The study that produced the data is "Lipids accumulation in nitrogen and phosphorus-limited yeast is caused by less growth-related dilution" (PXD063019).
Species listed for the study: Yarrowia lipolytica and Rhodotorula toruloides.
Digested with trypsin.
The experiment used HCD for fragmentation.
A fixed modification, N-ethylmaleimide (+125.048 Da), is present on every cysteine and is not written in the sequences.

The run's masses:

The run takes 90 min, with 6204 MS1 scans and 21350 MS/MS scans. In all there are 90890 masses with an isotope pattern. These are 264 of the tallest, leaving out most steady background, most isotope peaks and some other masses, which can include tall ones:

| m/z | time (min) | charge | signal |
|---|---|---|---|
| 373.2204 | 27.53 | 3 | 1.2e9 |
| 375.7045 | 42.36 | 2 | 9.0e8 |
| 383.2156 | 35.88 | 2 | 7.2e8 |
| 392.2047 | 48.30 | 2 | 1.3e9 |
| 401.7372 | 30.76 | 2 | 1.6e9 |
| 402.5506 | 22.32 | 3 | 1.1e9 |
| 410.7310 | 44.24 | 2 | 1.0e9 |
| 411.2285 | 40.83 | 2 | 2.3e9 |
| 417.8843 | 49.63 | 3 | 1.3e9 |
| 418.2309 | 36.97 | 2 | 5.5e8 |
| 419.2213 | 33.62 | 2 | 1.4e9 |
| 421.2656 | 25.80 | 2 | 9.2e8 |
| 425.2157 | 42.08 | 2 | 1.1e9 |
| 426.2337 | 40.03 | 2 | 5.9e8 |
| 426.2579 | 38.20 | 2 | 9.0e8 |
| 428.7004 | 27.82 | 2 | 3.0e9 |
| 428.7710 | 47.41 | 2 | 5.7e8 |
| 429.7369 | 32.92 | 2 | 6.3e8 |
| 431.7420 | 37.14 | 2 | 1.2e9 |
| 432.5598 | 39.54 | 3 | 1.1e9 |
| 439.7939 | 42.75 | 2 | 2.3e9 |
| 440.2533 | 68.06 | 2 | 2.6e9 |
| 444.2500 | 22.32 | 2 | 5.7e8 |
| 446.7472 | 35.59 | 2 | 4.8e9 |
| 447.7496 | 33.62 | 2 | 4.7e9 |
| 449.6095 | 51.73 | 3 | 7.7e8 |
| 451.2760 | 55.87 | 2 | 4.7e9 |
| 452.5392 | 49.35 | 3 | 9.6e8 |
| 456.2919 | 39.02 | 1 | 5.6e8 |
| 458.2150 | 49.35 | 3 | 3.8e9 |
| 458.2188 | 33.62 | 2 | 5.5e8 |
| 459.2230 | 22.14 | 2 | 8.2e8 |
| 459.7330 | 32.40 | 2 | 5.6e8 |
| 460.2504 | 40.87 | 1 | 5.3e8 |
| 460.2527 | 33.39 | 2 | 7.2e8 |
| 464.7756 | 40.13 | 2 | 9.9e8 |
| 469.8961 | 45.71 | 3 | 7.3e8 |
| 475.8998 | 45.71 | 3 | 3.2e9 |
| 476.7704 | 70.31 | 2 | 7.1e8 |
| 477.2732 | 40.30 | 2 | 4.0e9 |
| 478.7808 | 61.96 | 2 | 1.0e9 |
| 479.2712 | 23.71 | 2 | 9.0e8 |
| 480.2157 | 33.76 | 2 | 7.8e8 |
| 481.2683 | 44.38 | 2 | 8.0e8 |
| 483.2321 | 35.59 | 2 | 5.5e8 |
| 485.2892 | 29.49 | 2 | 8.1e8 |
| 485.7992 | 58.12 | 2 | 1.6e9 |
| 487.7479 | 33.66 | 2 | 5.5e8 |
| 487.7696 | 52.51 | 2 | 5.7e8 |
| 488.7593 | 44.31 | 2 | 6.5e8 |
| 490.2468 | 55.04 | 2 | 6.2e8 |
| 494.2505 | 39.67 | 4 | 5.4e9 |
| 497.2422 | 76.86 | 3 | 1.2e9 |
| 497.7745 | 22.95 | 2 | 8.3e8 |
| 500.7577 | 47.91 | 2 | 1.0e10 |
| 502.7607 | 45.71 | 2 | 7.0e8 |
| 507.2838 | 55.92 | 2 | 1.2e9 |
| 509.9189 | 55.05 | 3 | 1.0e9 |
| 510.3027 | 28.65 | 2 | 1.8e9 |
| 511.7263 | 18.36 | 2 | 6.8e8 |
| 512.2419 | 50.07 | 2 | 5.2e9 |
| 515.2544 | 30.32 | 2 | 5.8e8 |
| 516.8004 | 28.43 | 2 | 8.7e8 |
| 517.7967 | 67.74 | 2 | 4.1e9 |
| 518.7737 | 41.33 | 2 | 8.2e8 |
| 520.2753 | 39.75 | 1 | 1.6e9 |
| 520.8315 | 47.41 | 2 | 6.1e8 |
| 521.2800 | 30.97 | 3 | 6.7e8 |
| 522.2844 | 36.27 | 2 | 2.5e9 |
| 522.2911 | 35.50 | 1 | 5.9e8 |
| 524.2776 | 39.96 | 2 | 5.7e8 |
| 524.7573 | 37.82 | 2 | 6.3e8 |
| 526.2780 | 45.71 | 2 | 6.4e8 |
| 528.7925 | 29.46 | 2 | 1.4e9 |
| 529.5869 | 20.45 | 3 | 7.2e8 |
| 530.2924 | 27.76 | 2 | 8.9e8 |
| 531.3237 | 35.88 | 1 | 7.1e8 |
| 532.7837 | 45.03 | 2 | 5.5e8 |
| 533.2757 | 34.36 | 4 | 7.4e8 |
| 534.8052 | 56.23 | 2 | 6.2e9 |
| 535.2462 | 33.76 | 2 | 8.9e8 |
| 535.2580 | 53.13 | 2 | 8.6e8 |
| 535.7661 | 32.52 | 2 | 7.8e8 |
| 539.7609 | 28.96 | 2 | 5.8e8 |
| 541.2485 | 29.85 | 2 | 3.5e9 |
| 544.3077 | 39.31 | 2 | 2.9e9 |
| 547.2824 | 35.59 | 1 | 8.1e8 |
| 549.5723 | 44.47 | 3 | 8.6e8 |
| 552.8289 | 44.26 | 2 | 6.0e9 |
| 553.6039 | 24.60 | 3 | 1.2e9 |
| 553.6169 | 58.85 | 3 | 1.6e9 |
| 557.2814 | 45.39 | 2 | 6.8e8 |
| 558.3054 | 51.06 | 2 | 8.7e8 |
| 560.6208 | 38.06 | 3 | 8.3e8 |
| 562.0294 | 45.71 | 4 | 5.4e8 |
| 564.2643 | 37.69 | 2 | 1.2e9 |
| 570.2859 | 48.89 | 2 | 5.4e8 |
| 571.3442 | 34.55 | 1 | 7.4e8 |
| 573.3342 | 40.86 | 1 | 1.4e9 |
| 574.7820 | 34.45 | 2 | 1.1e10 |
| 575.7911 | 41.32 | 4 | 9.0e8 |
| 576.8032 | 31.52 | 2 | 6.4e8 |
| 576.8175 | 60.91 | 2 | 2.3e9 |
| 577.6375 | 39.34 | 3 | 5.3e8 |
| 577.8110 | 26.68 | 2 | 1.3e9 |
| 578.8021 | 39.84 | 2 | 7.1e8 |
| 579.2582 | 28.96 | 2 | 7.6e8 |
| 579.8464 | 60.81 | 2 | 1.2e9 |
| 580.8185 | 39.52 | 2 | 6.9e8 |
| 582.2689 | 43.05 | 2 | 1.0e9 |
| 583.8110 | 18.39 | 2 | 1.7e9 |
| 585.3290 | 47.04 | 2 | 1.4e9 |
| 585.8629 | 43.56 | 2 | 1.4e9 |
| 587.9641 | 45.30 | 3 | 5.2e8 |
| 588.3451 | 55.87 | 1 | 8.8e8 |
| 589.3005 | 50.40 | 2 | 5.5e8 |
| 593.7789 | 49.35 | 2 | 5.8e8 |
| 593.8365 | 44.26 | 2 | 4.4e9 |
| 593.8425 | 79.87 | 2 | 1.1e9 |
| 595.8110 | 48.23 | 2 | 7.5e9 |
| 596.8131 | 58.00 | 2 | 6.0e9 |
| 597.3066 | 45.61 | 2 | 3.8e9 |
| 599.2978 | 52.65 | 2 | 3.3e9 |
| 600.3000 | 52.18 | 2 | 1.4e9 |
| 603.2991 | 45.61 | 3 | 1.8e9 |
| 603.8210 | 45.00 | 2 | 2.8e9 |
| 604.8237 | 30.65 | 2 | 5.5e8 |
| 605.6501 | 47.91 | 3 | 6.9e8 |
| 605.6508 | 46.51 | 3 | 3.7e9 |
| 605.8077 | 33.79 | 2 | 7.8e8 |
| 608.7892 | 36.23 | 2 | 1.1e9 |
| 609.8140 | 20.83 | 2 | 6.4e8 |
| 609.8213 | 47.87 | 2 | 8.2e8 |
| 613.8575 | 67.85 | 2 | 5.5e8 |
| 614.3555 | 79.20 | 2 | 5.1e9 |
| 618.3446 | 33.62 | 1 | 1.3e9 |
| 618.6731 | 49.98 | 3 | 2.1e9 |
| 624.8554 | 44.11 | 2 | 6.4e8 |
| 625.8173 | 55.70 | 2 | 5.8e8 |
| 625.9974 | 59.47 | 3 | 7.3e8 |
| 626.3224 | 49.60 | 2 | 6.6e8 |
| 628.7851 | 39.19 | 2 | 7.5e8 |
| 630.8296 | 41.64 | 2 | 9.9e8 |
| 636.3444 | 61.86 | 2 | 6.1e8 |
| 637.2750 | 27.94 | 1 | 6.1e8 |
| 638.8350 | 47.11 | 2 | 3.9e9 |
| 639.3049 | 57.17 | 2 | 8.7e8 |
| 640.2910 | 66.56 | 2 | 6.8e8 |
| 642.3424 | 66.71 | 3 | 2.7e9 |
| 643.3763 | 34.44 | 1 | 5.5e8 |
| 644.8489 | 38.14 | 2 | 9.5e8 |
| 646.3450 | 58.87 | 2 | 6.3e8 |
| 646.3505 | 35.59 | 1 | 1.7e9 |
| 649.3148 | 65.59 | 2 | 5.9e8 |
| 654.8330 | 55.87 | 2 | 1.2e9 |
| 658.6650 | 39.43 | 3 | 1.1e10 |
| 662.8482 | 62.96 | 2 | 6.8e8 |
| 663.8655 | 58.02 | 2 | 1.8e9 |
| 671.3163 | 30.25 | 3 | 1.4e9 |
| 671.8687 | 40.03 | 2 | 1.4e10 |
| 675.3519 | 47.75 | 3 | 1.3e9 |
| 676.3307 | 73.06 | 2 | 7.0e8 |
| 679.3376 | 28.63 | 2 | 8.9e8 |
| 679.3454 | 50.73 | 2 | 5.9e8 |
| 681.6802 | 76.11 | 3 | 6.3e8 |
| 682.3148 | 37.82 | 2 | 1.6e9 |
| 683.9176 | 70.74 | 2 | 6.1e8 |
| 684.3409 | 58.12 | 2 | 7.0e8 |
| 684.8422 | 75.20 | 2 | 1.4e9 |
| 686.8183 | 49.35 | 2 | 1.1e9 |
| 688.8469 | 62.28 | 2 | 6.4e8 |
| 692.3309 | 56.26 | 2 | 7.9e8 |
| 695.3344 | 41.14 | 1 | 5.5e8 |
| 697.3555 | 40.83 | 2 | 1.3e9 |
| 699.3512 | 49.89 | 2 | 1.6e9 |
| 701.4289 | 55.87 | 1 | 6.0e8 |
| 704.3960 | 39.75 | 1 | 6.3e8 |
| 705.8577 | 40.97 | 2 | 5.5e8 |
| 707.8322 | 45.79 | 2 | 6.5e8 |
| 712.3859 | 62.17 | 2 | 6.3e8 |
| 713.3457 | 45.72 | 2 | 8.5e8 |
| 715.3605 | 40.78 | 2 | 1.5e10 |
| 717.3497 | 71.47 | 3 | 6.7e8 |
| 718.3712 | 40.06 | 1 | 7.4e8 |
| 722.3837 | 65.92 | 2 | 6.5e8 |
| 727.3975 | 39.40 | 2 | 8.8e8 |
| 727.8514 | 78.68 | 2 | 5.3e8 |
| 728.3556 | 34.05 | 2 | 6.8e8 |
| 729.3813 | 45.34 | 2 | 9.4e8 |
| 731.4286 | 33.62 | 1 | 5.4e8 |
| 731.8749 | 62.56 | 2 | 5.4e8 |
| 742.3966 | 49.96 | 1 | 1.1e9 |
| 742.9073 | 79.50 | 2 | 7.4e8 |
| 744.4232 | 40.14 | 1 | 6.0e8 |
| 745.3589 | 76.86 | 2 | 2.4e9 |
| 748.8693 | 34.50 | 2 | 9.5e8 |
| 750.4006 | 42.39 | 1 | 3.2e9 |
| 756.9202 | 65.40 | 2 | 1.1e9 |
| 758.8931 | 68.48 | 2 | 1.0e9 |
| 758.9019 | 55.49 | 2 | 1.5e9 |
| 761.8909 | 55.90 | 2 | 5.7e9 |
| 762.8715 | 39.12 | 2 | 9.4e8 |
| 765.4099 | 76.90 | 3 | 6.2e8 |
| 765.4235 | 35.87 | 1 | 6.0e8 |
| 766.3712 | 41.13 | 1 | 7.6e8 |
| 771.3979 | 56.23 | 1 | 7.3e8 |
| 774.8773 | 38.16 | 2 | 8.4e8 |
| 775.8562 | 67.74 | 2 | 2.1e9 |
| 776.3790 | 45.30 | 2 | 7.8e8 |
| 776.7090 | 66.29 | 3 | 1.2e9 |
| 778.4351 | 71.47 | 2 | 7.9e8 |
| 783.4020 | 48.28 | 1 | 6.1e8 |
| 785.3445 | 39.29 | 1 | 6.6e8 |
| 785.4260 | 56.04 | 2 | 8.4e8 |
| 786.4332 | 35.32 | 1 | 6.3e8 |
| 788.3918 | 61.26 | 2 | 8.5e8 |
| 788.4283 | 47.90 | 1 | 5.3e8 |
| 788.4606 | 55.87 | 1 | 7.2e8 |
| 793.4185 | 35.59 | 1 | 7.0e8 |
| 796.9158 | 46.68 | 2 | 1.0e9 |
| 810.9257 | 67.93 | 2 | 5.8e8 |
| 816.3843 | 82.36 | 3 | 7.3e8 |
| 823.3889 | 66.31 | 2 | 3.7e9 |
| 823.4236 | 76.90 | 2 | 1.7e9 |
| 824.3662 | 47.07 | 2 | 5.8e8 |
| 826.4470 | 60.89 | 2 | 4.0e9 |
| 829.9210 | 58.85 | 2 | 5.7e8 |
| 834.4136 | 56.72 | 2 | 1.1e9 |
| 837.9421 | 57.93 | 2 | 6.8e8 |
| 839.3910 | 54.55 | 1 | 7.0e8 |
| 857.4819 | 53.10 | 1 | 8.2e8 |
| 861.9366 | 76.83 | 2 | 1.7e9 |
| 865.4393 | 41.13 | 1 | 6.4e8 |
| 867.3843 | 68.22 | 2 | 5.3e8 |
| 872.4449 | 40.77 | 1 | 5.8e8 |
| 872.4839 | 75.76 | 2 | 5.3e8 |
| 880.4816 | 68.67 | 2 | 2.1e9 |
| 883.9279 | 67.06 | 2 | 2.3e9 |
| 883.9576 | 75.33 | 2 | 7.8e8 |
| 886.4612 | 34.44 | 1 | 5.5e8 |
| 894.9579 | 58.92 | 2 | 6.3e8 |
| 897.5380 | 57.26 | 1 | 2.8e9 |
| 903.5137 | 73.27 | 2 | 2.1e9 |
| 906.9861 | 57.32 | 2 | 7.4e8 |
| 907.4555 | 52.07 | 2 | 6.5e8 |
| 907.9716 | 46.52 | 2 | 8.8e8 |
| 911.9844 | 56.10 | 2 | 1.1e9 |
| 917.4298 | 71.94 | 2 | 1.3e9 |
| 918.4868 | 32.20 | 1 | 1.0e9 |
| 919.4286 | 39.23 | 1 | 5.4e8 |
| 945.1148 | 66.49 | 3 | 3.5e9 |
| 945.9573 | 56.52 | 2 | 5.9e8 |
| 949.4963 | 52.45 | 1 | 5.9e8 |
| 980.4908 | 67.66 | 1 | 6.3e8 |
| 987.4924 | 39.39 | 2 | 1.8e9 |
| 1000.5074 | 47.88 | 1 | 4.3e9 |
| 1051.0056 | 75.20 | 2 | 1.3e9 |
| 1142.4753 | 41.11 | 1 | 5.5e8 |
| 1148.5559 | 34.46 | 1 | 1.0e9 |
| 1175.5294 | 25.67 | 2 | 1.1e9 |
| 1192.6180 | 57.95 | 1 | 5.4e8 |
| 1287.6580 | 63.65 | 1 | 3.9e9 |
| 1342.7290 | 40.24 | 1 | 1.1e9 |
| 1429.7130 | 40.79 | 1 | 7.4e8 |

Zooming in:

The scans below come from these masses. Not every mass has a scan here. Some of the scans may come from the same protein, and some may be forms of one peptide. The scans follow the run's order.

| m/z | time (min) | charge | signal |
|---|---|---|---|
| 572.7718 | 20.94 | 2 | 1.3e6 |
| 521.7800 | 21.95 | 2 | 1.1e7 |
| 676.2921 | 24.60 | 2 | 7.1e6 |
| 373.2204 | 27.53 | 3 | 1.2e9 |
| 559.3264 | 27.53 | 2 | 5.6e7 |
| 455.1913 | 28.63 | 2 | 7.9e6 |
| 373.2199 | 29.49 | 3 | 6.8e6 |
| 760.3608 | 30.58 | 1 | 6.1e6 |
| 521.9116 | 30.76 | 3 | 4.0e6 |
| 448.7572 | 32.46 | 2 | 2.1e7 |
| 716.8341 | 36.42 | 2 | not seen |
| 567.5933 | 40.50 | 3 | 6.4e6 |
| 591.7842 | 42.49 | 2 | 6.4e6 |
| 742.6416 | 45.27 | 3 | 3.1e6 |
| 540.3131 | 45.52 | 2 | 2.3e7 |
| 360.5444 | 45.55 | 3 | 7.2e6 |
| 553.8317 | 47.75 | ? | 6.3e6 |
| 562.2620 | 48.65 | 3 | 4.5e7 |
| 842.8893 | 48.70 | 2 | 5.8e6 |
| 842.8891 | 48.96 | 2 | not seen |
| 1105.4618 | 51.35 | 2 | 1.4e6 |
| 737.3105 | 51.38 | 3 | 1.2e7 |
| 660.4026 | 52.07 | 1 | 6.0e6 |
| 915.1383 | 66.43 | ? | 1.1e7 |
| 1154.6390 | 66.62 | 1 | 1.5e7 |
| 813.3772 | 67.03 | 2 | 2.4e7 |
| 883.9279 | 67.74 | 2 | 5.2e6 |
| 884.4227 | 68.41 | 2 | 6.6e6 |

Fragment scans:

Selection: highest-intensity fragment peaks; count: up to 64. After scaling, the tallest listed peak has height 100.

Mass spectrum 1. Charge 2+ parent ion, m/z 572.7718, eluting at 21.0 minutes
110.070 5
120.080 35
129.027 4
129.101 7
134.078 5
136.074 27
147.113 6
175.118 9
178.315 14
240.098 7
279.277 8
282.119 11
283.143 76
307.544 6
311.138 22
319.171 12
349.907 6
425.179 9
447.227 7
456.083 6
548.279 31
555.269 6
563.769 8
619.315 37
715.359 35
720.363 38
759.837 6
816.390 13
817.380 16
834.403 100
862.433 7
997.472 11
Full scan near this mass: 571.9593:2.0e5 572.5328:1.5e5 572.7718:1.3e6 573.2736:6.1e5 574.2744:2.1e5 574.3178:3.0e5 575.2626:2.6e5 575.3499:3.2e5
Best candidate: FYNTATQGSR 99%
Source protein: Peptidyl-prolyl cis-trans isomerase (AAT19DRAFT_16575, A0A2T0A3R7)
Matched peaks: 120.080 imm. F, 136.074 imm. Y, 175.118 y1, 283.143 a2, 311.138 b2, 319.171 y3, 425.179 b3, 447.227 y4, 548.279 y5, 563.769 p-H2O 2+, 619.315 y6, 720.363 y7, 816.390 y8-H2O, 817.380 y8-NH3, 834.403 y8, 997.472 y9

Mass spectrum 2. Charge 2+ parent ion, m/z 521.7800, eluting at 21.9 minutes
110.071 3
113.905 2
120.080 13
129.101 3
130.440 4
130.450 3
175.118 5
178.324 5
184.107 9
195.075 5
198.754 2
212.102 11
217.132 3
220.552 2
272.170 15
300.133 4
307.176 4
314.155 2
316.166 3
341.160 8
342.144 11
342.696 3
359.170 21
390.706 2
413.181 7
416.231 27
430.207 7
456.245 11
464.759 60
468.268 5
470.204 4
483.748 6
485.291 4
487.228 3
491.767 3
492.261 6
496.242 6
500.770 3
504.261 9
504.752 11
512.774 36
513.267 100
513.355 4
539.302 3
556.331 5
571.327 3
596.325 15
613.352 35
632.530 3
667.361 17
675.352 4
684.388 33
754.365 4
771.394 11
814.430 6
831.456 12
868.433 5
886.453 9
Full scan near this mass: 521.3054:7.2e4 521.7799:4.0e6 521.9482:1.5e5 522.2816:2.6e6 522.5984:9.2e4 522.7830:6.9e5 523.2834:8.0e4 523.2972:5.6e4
Best candidate: NPFAGAGRPR 99%
Source protein: BY PROTMAP: gi|647394599|emb|CDR35830.1| RHTO0S01e08042g1_1 [Rhodosporidium toruloides] (FGENESH: predicted gene_10.5, A0A0K3CKV0)
Matched peaks: 120.080 imm. F, 175.118 y1, 184.107 a2, 195.075 b2-NH3, 212.102 b2, 272.170 y2, 307.176 y6 2+, 316.166 internal-PFA, 341.160 b3-H2O, 342.144 b3-NH3, 342.696 y7 2+, 359.170 b3, 413.181 b4-NH3, 416.231 y8 2+, 430.207 b4, 456.245 y9-NH3 2+, 464.759 y9 2+, 468.268 y4-NH3, 470.204 b5-NH3, 485.291 y4, 487.228 b5, 512.774 p-H2O 2+, 513.267 p-NH3 2+, 539.302 y5-NH3, 556.331 y5, 596.325 y6-NH3, 613.352 y6, 667.361 y7-NH3, 684.388 y7, 754.365 b8-NH3, 771.394 b8, 814.430 y8-NH3, 831.456 y8, 868.433 b9

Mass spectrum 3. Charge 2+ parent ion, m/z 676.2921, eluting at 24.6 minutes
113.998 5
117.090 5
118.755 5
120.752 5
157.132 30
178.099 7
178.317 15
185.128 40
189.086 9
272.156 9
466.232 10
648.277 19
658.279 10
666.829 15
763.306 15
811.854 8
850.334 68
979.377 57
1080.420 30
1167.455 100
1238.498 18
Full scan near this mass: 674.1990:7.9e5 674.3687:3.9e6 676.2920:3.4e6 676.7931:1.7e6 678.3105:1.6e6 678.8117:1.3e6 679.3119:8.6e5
Best candidate: LASTESDCSSAR 99%
Source protein: Peptidyl-prolyl cis-trans isomerase (AAT19DRAFT_16575, A0A2T0A3R7)
Matched peaks: 157.132 a2, 185.128 b2, 189.086 internal-ST, 272.156 b3, 648.277 y5, 763.306 y6, 850.334 y7, 979.377 y8, 1080.420 y9, 1167.455 y10, 1238.498 y11

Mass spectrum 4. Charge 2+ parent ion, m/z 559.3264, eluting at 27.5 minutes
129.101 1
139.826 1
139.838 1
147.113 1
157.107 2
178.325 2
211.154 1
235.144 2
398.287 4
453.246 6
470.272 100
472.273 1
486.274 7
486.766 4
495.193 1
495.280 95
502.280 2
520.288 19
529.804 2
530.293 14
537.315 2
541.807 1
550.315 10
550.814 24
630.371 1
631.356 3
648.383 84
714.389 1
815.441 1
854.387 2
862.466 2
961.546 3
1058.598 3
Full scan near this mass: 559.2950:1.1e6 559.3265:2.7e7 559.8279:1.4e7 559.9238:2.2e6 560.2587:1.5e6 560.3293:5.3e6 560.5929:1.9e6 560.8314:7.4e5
Best candidate: RVVDPFTRK 99%
Source protein: Small ribosomal subunit protein eS1 (RPS1, A0A2T0A0D2)
Matched peaks: 129.101 y1-H2O, 147.113 y1, 453.246 b4-NH3, 470.272 b4, 472.273 y8-H2O 2+, 486.274 b8 2+, 502.280 internal-PFTR, 550.814 p-NH3 2+, 630.371 y5-H2O, 631.356 y5-NH3, 648.383 y5, 714.389 b6, 815.441 b7, 961.546 y8

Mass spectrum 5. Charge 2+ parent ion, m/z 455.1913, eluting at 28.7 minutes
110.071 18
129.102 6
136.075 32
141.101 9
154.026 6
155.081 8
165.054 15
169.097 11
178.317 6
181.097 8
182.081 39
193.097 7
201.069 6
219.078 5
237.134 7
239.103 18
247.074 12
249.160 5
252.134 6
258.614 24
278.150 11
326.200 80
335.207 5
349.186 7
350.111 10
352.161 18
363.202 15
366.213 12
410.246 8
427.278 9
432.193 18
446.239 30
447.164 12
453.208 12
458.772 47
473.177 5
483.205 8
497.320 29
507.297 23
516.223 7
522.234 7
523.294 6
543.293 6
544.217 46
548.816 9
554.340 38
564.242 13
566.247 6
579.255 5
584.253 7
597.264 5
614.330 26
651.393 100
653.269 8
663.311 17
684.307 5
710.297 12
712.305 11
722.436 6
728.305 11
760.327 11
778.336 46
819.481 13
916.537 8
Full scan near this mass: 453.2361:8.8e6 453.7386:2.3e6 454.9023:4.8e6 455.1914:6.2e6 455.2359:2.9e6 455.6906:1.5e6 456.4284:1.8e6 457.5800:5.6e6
Best candidate: MDVHTSGY 99%
Source protein: Lysophospholipase NTE1 (FGENESH: predicted gene_5.496, A0A0K3CEY8)
Matched peaks: 110.071 imm. H, 136.075 imm. Y, 182.081 y1, 219.078 a2, 239.103 y2, 247.074 b2, 352.161 internal-DVH, 453.208 internal-DVHT, 483.205 b4, 564.242 y5, 566.247 b5-H2O, 584.253 b5, 653.269 b6-H2O, 663.311 y6, 710.297 b7-H2O, 728.305 b7, 760.327 y7-H2O, 778.336 y7

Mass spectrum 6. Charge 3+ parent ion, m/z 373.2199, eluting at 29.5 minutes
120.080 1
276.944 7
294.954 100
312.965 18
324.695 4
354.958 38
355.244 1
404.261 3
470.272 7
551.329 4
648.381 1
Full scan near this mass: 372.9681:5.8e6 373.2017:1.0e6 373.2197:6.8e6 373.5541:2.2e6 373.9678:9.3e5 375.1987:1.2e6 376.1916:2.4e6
Best candidate: RVVDPFTRK 90%
Source protein: Small ribosomal subunit protein eS1 (RPS1, A0A2T0A0D2)
Matched peaks: 120.080 b2-NH3 2+, 324.695 y5 2+, 355.244 b3, 404.261 y3, 470.272 b4, 551.329 y4, 648.381 y5

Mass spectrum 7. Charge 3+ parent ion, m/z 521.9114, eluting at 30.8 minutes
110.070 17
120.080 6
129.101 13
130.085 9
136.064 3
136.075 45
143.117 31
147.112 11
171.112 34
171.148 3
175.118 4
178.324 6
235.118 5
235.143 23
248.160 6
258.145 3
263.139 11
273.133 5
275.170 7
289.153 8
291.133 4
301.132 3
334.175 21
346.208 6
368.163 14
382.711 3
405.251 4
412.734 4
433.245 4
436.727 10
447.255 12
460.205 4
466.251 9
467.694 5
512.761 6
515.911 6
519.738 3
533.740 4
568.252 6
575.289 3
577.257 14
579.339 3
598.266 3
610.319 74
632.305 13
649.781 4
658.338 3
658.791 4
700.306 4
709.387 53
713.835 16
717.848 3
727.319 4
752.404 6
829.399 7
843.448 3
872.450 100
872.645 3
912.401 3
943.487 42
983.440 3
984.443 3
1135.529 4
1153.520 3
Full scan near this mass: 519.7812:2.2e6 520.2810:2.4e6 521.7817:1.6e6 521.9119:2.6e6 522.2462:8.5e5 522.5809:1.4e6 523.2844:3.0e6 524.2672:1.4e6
Best candidate: HYYRDPSFSYTK 99%
Source protein: ABC drug exporter AtrF (Rt10032_c01g0134, A0A511K747)
Matched peaks: 110.070 imm. H, 120.080 imm. F, 129.101 y1-H2O, 130.085 y1-NH3, 136.075 imm. Y, 147.112 y1, 248.160 y2, 273.133 a2, 301.132 b2, 368.163 b5 2+, 460.205 b7 2+, 515.911 p-H2O 3+, 533.740 b8 2+, 568.252 b9-H2O 2+, 577.257 b9 2+, 632.305 y10 2+, 649.781 b10-H2O 2+, 658.791 b10 2+, 700.306 b11-H2O 2+, 713.835 y11 2+, 829.399 y7, 1153.520 b9
Likely co-fragmented peptide: VAYVYTAQK/2 at m/z 521.78, with 171.112 b2, 275.170 y2, 334.175 b3, 346.208 y3, 433.245 b4, 447.255 y4, 610.319 y5, 709.387 y6, 872.450 y7, 943.487 y8

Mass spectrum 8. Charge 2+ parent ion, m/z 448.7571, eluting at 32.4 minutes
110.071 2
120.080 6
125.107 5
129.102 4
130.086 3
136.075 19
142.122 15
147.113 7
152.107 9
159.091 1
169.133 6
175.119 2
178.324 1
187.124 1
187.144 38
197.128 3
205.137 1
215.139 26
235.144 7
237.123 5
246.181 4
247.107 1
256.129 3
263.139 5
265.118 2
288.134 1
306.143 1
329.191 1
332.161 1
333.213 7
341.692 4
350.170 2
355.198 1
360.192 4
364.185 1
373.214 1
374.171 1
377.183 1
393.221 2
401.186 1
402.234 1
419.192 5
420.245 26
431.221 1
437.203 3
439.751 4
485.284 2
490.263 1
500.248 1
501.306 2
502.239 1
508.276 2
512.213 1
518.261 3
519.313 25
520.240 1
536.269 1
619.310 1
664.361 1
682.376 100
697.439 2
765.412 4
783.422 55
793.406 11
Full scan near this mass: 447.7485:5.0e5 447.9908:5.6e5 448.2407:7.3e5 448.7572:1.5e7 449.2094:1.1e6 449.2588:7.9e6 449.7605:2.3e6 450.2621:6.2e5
Best candidate: LTYVSSVK 99%
Source protein: Lysophospholipase NTE1 (FGENESH: predicted gene_5.496, A0A0K3CEY8)
Matched peaks: 129.102 y1-H2O, 130.086 y1-NH3, 136.075 imm. Y, 147.113 y1, 187.144 a2, 197.128 b2-H2O, 215.139 b2, 235.144 internal-YV-CO, 237.123 internal-TY-CO, 246.181 y2, 247.107 internal-TY-H2O, 263.139 internal-YV, 265.118 internal-TY, 332.161 internal-YVS-H2O, 333.213 y3, 341.692 y6 2+, 350.170 internal-YVS, 360.192 b3-H2O, 364.185 internal-TYV, 402.234 y4-H2O, 420.245 y4, 437.203 internal-YVSS, 439.751 p-H2O 2+, 501.306 y5-H2O, 519.313 y5, 664.361 y6-H2O, 682.376 y6, 765.412 y7-H2O, 783.422 y7

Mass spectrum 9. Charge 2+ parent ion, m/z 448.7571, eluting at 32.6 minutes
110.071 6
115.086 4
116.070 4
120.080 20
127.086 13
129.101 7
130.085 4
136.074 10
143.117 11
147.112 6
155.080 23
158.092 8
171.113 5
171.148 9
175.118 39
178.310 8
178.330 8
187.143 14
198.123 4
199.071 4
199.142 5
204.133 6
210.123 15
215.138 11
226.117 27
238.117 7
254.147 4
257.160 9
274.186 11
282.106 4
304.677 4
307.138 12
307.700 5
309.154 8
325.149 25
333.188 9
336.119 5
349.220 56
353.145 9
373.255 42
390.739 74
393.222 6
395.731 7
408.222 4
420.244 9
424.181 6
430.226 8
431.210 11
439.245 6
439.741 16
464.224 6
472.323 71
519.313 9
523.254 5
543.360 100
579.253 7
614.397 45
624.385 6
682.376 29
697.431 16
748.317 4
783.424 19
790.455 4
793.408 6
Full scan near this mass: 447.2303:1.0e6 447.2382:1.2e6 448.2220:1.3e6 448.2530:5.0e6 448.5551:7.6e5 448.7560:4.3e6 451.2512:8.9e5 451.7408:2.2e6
Same precursor as scan 8 and at about the same time. Recurring here: that scan's b2, y1, y4, y5, y6 and y7.
Best candidate: LTYVSSVK 90%
Source protein: Lysophospholipase NTE1 (FGENESH: predicted gene_5.496, A0A0K3CEY8)
Matched peaks: 129.101 y1-H2O, 130.085 y1-NH3, 136.074 imm. Y, 147.112 y1, 187.143 a2, 215.138 b2, 420.244 y4, 519.313 y5, 682.376 y6, 783.424 y7

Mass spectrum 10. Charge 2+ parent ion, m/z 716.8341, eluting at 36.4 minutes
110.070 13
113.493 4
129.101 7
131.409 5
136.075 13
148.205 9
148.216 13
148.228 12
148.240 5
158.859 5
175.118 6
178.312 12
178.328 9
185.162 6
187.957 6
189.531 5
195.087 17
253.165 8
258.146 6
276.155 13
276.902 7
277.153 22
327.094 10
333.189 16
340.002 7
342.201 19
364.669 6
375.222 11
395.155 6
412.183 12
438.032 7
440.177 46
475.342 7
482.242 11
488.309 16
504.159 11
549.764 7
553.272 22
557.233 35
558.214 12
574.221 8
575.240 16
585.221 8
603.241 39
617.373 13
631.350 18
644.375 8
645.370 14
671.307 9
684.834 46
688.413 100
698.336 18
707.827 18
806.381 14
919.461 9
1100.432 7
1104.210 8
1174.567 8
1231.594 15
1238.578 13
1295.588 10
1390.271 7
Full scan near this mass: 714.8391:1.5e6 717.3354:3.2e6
Best candidate: HGM[+15.9949]TALWATDGTR 85%
Source protein: Large ribosomal subunit protein uL3m (FGENESH: predicted gene_7.26, A0A0K3CGX9)
Matched peaks: 110.070 imm. H, 175.118 y1, 195.087 b2, 333.189 y3, 684.834 p-CH4SO 2+, 707.827 p-H2O 2+, 806.381 y7, 919.461 y8, 1231.594 y12-CH4SO, 1238.578 y11, 1295.588 y12

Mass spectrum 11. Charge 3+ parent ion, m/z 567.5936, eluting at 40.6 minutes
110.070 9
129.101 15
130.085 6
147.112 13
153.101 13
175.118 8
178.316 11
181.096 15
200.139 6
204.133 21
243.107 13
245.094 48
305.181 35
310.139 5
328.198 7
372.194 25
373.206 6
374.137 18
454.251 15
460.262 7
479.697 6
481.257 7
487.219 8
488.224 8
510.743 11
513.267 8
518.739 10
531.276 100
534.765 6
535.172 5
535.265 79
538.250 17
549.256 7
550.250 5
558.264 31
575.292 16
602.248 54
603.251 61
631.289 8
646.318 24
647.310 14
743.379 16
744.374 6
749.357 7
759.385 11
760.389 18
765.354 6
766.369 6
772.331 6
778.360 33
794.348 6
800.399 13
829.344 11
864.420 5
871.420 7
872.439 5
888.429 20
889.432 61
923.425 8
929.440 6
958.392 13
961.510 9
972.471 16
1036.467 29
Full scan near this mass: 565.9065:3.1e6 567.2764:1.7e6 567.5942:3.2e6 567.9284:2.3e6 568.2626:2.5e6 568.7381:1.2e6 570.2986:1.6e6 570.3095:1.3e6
Best candidate: LTM[+15.9949]HSGEEGPADWVR 99%
Source protein: Adenine deaminase (FGENESH: predicted gene_9.407, A0A0K3CL68)
Matched peaks: 110.070 imm. H, 175.118 y1, 372.194 y6 2+, 460.262 y3, 479.697 b9 2+, 549.256 y10-H2O 2+, 558.264 y10 2+, 575.292 y4, 646.318 y5, 743.379 y6, 772.331 b7, 794.348 y14 2+, 800.399 y7, 929.440 y8, 958.392 b9

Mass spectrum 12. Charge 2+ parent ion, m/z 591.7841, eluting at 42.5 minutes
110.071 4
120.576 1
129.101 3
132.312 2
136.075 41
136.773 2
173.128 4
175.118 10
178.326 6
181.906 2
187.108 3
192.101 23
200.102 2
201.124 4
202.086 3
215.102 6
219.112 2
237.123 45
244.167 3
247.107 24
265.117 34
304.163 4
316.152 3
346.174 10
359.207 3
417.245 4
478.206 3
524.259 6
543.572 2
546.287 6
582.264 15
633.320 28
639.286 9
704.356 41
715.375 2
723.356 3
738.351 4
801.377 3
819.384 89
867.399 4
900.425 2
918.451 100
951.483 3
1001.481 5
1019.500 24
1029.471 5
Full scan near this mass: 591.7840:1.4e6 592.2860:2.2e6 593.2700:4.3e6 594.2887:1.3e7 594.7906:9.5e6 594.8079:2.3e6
Best candidate: YTVDASELER 99%
Source protein: Uncharacterized protein (AAT19DRAFT_15490, A0A2T0A7D8)
Matched peaks: 136.075 imm. Y, 173.128 internal-TV-CO, 175.118 y1, 187.108 internal-VD-CO, 201.124 internal-TV, 215.102 internal-VD, 237.123 a2, 247.107 b2-H2O, 265.117 b2, 304.163 y2, 316.152 internal-TVD, 346.174 b3-H2O, 417.245 y3, 546.287 y4, 633.320 y5, 704.356 y6, 801.377 y7-H2O, 819.384 y7, 918.451 y8, 1001.481 y9-H2O, 1019.500 y9

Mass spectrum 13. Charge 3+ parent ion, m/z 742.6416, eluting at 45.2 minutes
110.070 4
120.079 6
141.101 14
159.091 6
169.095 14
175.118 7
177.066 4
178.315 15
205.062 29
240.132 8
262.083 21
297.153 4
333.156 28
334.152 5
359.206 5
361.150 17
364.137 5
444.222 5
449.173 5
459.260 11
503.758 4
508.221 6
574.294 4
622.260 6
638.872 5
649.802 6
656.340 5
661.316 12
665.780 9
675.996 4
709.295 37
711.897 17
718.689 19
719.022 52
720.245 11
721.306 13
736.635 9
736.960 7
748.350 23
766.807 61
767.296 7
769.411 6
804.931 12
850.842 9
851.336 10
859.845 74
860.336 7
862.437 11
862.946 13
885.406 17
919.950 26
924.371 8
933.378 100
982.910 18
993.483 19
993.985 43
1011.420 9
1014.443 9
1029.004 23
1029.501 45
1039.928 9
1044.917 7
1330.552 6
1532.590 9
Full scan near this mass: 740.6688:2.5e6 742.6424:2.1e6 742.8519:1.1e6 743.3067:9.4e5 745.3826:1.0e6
Best candidate: M[+15.9949]GGVFWDSSNDEHSSDNAVR 99%
Source protein: Lysophospholipase NTE1 (FGENESH: predicted gene_5.496, A0A0K3CEY8)
Matched peaks: 110.070 imm. H, 120.079 imm. F, 159.091 imm. W, 175.118 y1, 177.066 a2, 205.062 b2, 262.083 b3, 297.153 b4-CH4SO, 333.156 a4, 334.152 internal-FW, 361.150 b4, 444.222 b5-CH4SO, 449.173 internal-FWD, 459.260 y4, 508.221 b5, 574.294 y5, 622.260 y11 2+, 661.316 y6, 665.780 y12 2+, 709.295 y13 2+, 721.306 p-CH4SO 3+, 736.635 p-H2O 3+, 736.960 p-NH3 3+, 748.350 y7, 766.807 y14 2+, 850.842 y15-H2O 2+, 851.336 y15-NH3 2+, 859.845 y15 2+, 885.406 y8, 924.371 y16-H2O 2+, 933.378 y16 2+, 982.910 y17 2+, 1011.420 y18 2+, 1014.443 y9, 1039.928 y19 2+, 1330.552 y12, 1532.590 y14

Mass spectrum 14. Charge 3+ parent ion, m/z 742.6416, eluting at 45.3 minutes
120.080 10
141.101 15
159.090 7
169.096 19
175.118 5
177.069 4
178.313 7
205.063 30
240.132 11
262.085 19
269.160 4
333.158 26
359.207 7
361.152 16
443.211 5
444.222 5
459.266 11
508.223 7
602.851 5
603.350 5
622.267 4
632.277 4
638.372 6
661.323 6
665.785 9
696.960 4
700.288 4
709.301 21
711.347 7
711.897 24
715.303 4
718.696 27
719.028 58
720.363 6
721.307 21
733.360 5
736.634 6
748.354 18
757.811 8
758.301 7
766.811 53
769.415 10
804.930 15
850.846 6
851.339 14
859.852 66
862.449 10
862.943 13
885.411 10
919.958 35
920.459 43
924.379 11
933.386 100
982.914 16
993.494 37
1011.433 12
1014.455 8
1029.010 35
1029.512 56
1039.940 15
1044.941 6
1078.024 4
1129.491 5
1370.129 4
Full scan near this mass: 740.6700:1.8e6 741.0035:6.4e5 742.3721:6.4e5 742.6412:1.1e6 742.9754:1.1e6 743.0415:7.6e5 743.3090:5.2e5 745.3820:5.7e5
The same precursor as scan 13 and at about the same time. The peaks in common include scan 13's y12 2+, y13 2+, y14 2+, y15 2+, y16 2+, y17 2+, y18 2+ and y19 2+.
Best candidate: M[+15.9949]GGVFWDSSNDEHSSDNAVR 99%
Source protein: Lysophospholipase NTE1 (FGENESH: predicted gene_5.496, A0A0K3CEY8)
Matched peaks: 120.080 imm. F, 159.090 imm. W, 175.118 y1, 177.069 a2, 205.063 b2, 262.085 b3, 333.158 a4, 361.152 b4, 443.211 y8 2+, 444.222 b5-CH4SO, 459.266 y4, 508.223 b5, 622.267 y11 2+, 661.323 y6, 665.785 y12 2+, 700.288 y13-H2O 2+, 709.301 y13 2+, 721.307 p-CH4SO 3+, 736.634 p-H2O 3+, 748.354 y7, 757.811 y14-H2O 2+, 758.301 y14-NH3 2+, 766.811 y14 2+, 850.846 y15-H2O 2+, 851.339 y15-NH3 2+, 859.852 y15 2+, 885.411 y8, 924.379 y16-H2O 2+, 933.386 y16 2+, 982.914 y17 2+, 1011.433 y18 2+, 1014.455 y9, 1039.940 y19 2+, 1129.491 y10

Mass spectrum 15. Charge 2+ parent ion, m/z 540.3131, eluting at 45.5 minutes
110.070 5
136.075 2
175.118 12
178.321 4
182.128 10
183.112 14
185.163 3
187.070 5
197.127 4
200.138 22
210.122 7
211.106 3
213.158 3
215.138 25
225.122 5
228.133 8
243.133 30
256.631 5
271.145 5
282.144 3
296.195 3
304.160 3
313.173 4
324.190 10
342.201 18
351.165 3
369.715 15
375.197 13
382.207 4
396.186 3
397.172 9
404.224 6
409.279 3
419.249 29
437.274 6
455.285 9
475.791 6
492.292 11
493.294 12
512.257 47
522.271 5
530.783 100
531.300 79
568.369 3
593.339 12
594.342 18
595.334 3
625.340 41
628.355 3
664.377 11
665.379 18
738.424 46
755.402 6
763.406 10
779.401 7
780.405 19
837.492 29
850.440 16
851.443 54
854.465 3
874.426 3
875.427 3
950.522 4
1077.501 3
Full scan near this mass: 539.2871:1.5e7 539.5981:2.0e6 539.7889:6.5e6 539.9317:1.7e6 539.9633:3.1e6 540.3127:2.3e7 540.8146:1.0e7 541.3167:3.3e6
Best candidate: ELVLLHAER 99%
Source protein: Lysophospholipase NTE1 (FGENESH: predicted gene_5.496, A0A0K3CEY8)
Matched peaks: 110.070 imm. H, 175.118 y1, 185.163 internal-LV-CO, 213.158 internal-LV, 215.138 a2, 225.122 b2-H2O, 243.133 b2, 256.631 y4 2+, 304.160 y2, 313.173 y5 2+, 324.190 b3-H2O, 342.201 b3, 369.715 y6 2+, 375.197 y3, 419.249 y7 2+, 437.274 b4-H2O, 455.285 b4, 475.791 y8 2+, 512.257 y4, 568.369 b5, 625.340 y5, 738.424 y6, 837.492 y7

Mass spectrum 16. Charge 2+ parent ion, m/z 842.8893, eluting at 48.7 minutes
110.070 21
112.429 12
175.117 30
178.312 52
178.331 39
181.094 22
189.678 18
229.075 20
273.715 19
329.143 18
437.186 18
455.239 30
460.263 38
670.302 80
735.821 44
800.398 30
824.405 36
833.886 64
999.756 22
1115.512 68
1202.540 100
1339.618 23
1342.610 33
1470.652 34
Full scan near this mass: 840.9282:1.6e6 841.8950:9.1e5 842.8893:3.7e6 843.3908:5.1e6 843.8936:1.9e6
Compared with scan 11, this peptide measures about 15.99 Da lighter. The peaks in common include that scan's y1, y3 and y7.
Best candidate: LTMHSGEEGPADWVR 99%
Source protein: Adenine deaminase (FGENESH: predicted gene_9.407, A0A0K3CL68)
Matched peaks: 110.070 imm. H, 175.117 y1, 460.263 y3, 670.302 y12 2+, 735.821 y13 2+, 800.398 y7, 833.886 p-H2O 2+, 1115.512 y10, 1202.540 y11, 1339.618 y12, 1470.652 y13

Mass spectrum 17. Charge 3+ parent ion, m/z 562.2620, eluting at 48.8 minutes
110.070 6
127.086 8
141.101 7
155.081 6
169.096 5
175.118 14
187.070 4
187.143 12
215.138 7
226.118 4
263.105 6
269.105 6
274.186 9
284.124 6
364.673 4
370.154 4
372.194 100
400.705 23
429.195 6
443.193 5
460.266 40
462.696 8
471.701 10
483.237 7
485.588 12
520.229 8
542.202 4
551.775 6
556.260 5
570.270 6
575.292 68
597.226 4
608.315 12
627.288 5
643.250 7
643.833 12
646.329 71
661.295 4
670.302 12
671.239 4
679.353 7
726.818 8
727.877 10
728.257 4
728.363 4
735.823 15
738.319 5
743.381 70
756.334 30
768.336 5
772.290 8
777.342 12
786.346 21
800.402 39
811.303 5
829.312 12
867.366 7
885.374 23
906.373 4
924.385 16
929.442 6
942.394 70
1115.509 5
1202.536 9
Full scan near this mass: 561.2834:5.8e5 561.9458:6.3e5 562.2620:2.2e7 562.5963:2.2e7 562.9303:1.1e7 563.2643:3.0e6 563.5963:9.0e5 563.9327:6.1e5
The same neutral mass as scan 16, at another charge and at about the same time. Shared peaks include scan 16's y1, y3, y7, y10, y11, y12 2+ and y13 2+.
Best candidate: LTMHSGEEGPADWVR 99%
Source protein: Adenine deaminase (FGENESH: predicted gene_9.407, A0A0K3CL68)
Matched peaks: 110.070 imm. H, 127.086 internal-GP-CO, 141.101 internal-PA-CO, 155.081 internal-GP, 169.096 internal-PA, 175.118 y1, 187.070 internal-GE, 187.143 a2, 215.138 b2, 226.118 internal-GPA, 269.105 internal-MH, 274.186 y2, 284.124 internal-EGP, 370.154 internal-TMH, 372.194 y6 2+, 400.705 y7 2+, 443.193 b8 2+, 460.266 y3, 462.696 b9-H2O 2+, 471.701 b9 2+, 483.237 b4, 520.229 b10 2+, 556.260 p-H2O 3+, 570.270 b5, 575.292 y4, 627.288 b6, 646.329 y5, 661.295 y12-H2O 2+, 670.302 y12 2+, 726.818 y13-H2O 2+, 735.823 y13 2+, 738.319 b7-H2O, 743.381 y6, 756.334 b7, 777.342 y14-H2O 2+, 786.346 y14 2+, 800.402 y7, 867.366 b8-H2O, 885.374 b8, 924.385 b9-H2O, 929.442 y8, 942.394 b9, 1115.509 y10, 1202.536 y11

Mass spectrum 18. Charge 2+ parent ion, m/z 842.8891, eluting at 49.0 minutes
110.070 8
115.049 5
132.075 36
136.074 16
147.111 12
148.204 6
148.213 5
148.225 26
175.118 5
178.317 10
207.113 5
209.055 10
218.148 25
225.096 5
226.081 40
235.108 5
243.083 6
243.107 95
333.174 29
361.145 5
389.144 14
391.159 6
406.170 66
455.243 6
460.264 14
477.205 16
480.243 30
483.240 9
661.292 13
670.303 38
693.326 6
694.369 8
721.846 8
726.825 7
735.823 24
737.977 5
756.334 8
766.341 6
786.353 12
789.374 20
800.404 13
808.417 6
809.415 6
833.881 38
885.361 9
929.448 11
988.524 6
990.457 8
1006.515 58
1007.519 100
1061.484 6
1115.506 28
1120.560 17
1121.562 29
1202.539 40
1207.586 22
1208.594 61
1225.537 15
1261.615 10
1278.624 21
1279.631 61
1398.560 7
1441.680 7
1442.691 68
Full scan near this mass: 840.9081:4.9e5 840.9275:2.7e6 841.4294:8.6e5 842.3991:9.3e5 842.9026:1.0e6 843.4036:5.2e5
The same precursor as scan 16 and at about the same time. Recurring here: that scan's y1, y3, y7, y10, y11, y12 2+ and y13 2+.
Best candidate: LTMHSGEEGPADWVR 99%
Source protein: Adenine deaminase (FGENESH: predicted gene_9.407, A0A0K3CL68)
Matched peaks: 110.070 imm. H, 175.118 y1, 455.243 a4, 460.264 y3, 483.240 b4, 661.292 y12-H2O 2+, 670.303 y12 2+, 726.825 y13-H2O 2+, 735.823 y13 2+, 756.334 b7, 786.353 y14 2+, 800.404 y7, 833.881 p-H2O 2+, 885.361 b8, 929.448 y8, 1115.506 y10, 1202.539 y11

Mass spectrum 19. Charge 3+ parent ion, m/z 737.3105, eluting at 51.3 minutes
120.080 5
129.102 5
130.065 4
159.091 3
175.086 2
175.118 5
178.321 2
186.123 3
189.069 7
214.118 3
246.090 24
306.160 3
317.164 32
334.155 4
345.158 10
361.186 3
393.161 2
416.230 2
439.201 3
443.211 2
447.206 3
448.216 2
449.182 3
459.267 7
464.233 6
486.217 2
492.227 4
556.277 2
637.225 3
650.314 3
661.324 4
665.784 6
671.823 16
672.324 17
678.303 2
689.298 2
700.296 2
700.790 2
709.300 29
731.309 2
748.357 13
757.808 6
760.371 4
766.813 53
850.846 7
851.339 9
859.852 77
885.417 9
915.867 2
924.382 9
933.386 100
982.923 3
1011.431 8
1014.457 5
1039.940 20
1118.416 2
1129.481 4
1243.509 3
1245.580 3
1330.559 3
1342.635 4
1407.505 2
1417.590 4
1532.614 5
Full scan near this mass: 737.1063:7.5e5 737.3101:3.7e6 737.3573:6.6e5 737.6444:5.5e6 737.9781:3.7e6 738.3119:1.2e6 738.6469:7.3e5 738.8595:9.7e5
Against scan 13, this peptide measures about 15.99 Da lighter. Recurring here: that scan's y13 2+, y14, y14 2+, y15 2+, y16 2+, y17 2+, y18 2+ and y19 2+. Shifted by that mass: that scan's b2 to 189.069, b3 to 246.090, b4 to 345.158, b5 to 492.227.
Best candidate: MGGVFWDSSNDEHSSDNAVR 99%
Source protein: Lysophospholipase NTE1 (FGENESH: predicted gene_5.496, A0A0K3CEY8)
Matched peaks: 120.080 imm. F, 159.091 imm. W, 175.118 y1, 189.069 b2, 214.118 internal-GGV, 246.090 b3, 306.160 internal-FW-CO, 317.164 a4, 334.155 internal-FW, 345.158 b4, 361.186 internal-GGVF, 443.211 y8 2+, 449.182 internal-FWD, 459.267 y4, 464.233 a5, 492.227 b5, 556.277 y5-H2O, 650.314 a6, 661.324 y6, 665.784 y12 2+, 678.303 b6, 700.296 y13-H2O 2+, 700.790 y13-NH3 2+, 709.300 y13 2+, 731.309 p-H2O 3+, 748.357 y7, 757.808 y14-H2O 2+, 766.813 y14 2+, 850.846 y15-H2O 2+, 851.339 y15-NH3 2+, 859.852 y15 2+, 885.417 y8, 924.382 y16-H2O 2+, 933.386 y16 2+, 982.923 y17 2+, 1011.431 y18 2+, 1014.457 y9, 1039.940 y19 2+, 1129.481 y10, 1330.559 y12, 1417.590 y13, 1532.614 y14

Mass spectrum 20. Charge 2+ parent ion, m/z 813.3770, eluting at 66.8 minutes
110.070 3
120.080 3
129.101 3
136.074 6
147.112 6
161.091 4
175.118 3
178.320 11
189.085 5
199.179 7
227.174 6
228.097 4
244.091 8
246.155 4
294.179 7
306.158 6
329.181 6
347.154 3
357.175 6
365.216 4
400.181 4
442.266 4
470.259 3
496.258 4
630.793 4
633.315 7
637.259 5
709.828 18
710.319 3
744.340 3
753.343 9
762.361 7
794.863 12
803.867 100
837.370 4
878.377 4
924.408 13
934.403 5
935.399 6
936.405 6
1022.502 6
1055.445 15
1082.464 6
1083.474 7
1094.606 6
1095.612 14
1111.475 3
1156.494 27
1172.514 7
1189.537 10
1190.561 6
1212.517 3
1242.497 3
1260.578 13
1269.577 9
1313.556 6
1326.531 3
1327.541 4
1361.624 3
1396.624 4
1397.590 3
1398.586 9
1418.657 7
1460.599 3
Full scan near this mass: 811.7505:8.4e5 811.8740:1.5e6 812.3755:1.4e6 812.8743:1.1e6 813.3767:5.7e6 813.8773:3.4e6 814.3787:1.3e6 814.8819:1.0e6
Best candidate: AGDLLTMSTVSEDMR 99%
Source protein: Lysophospholipase NTE1 (FGENESH: predicted gene_5.496, A0A0K3CEY8)
Matched peaks: 175.118 y1, 244.091 b3, 306.158 y2, 329.181 a4, 357.175 b4, 442.266 a5, 470.259 b5, 637.259 y5, 837.370 y7, 924.408 y8, 1055.445 y9, 1156.494 y10, 1269.577 y11

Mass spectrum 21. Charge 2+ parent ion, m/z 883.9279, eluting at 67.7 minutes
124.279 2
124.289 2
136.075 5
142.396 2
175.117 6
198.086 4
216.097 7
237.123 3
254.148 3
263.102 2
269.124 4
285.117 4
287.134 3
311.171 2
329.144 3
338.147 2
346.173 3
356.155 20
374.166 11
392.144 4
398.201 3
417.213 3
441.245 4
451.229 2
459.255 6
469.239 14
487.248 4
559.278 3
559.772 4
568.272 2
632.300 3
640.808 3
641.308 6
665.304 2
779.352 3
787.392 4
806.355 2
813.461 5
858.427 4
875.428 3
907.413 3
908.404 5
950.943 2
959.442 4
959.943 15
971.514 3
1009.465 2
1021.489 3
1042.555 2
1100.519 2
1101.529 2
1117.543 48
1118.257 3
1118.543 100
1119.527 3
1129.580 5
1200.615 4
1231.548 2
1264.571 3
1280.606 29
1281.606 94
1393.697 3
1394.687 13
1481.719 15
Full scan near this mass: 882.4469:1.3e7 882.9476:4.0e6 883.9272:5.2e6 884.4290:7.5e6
Best candidate: ASQSIYPLQNCYVR 99%
Source protein: Small ribosomal subunit protein eS1 (RPS1, A0A2T0A0D2)
Matched peaks: 136.075 imm. Y, 175.117 y1, 269.124 b3-H2O, 287.134 b3, 346.173 a4, 356.155 b4-H2O, 374.166 b4, 459.255 a5, 469.239 b5-H2O, 487.248 b5, 559.278 y8 2+, 632.300 b6-H2O, 640.808 y9 2+, 665.304 y4, 779.352 y5, 875.428 p-NH3 2+, 907.413 y6, 1100.519 y8-NH3, 1101.529 y8-NH3 iso1, 1117.543 y8, 1280.606 y9, 1393.697 y10

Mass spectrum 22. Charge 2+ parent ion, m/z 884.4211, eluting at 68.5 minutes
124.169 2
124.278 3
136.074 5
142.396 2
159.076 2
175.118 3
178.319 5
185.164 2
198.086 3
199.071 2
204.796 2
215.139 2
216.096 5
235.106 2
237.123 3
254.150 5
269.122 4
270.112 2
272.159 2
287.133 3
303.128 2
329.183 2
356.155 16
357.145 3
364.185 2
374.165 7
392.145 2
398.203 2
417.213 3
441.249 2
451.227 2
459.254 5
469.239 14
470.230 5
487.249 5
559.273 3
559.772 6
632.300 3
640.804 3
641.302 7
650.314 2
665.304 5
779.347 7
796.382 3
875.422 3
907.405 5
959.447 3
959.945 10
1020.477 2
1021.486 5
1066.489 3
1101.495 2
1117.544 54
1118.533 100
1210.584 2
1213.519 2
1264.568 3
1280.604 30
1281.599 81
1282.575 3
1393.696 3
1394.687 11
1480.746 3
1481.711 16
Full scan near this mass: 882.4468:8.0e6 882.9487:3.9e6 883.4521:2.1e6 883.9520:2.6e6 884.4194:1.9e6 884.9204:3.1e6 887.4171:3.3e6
Against scan 21, the neutral mass is about 0.99 Da heavier. Recurring here: that scan's b3, b4, b5, y1, y4 and y5. Shifted by that mass, divided by the ion's charge: scan 21's y8 to 1118.533, y8 2+ to 559.772, y9 to 1281.599, y9 2+ to 641.302, y10 to 1394.687.
Best candidate: ASQSIYPLQ[+0.9840]NCYVR 55%
Source protein: Small ribosomal subunit protein eS1 (RPS1, A0A2T0A0D2), if the peptide is right
Matched peaks: 136.074 imm. Y, 159.076 b2, 175.118 y1, 198.086 internal-SQ-H2O, 216.096 internal-SQ, 269.122 b3-H2O, 270.112 b3-NH3, 287.133 b3, 303.128 internal-SQS, 329.183 internal-QSI, 356.155 b4-H2O, 357.145 b4-NH3, 364.185 internal-SIY, 374.165 b4, 459.254 a5, 469.239 b5-H2O, 470.230 b5-NH3, 487.249 b5, 559.772 y8 2+, 632.300 b6-H2O, 641.302 y9 2+, 650.314 b6, 665.304 y4, 779.347 y5, 796.382 y12-H2O 2+, 875.422 p-H2O 2+, 1021.486 y7, 1101.495 y8-NH3, 1118.533 y8, 1264.568 y9-NH3, 1281.599 y9, 1394.687 y10, 1481.711 y11

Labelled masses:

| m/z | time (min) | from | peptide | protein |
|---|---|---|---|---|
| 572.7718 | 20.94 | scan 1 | FYNTATQGSR | Peptidyl-prolyl cis-trans isomerase (A0A2T0A3R7) |
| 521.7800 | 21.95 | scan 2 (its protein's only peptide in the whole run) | NPFAGAGRPR | BY PROTMAP: gi|647394599|emb|CDR35830.1| RHTO0S01e08042g1_1 [Rhodosporidium toruloides] (A0A0K3CKV0) (rests on one peptide) |
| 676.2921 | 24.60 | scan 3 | LASTESDCSSAR | Peptidyl-prolyl cis-trans isomerase (A0A2T0A3R7) |
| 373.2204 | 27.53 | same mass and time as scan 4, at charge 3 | RVVDPFTRK | RPS1 |
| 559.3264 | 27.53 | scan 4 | RVVDPFTRK | RPS1 |
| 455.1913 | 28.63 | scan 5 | MDVHTSGY | Lysophospholipase NTE1 (A0A0K3CEY8) |
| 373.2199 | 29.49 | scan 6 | RVVDPFTRK | RPS1 |
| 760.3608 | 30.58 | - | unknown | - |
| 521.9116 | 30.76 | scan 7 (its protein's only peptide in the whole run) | HYYRDPSFSYTK | ABC drug exporter AtrF (A0A511K747) (rests on one peptide) |
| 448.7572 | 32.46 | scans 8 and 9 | LTYVSSVK | Lysophospholipase NTE1 (A0A0K3CEY8) |
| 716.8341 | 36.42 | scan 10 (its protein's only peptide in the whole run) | HGM[+15.9949]TALWATDGTR | Large ribosomal subunit protein uL3m (A0A0K3CGX9) (rests on one peptide) |
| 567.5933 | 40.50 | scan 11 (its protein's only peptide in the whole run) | LTM[+15.9949]HSGEEGPADWVR | Adenine deaminase (A0A0K3CL68) (rests on one peptide) |
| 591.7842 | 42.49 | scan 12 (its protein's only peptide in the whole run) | YTVDASELER | Uncharacterized protein (A0A2T0A7D8) (rests on one peptide) |
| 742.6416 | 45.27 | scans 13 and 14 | M[+15.9949]GGVFWDSSNDEHSSDNAVR | Lysophospholipase NTE1 (A0A0K3CEY8) |
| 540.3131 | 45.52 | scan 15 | ELVLLHAER | Lysophospholipase NTE1 (A0A0K3CEY8) |
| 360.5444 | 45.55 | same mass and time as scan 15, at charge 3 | ELVLLHAER | Lysophospholipase NTE1 (A0A0K3CEY8) |
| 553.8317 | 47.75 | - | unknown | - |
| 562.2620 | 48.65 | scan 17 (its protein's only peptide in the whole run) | LTMHSGEEGPADWVR | Adenine deaminase (A0A0K3CL68) (rests on one peptide) |
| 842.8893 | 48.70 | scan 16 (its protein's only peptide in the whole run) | LTMHSGEEGPADWVR | Adenine deaminase (A0A0K3CL68) (rests on one peptide) |
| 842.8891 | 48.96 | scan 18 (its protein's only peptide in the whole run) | LTMHSGEEGPADWVR | Adenine deaminase (A0A0K3CL68) (rests on one peptide) |
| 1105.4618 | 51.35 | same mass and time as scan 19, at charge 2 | MGGVFWDSSNDEHSSDNAVR | Lysophospholipase NTE1 (A0A0K3CEY8) |
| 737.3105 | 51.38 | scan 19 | MGGVFWDSSNDEHSSDNAVR | Lysophospholipase NTE1 (A0A0K3CEY8) |
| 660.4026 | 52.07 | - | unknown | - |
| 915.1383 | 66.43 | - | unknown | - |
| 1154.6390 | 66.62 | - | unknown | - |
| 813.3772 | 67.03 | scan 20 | AGDLLTMSTVSEDMR | Lysophospholipase NTE1 (A0A0K3CEY8) |
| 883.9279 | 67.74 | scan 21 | ASQSIYPLQNCYVR | RPS1 |
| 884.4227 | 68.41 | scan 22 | ASQSIYPLQ[+0.9840]NCYVR (uncertain) | RPS1, if the peptide is right |

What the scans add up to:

- Scans 1 and 3: 2 peptides of Peptidyl-prolyl cis-trans isomerase (AAT19DRAFT_16575, A0A2T0A3R7). These scans cover residues 21-30 and 127-138 of its 184 residues.
- Scans 4, 6 and 21: 2 peptides of Small ribosomal subunit protein eS1 (RPS1, A0A2T0A0D2). These scans cover residues 19-27 and 200-213 of its 257 residues. Scan 22 may belong here too.
- Scans 5, 8, 9, 13, 14, 15, 19 and 20: 5 peptides of Lysophospholipase NTE1 (FGENESH: predicted gene_5.496, A0A0K3CEY8). These scans cover residues 630-649, 686-700, 1288-1296, 1505-1512 and 1608-1615 of its 1677 residues.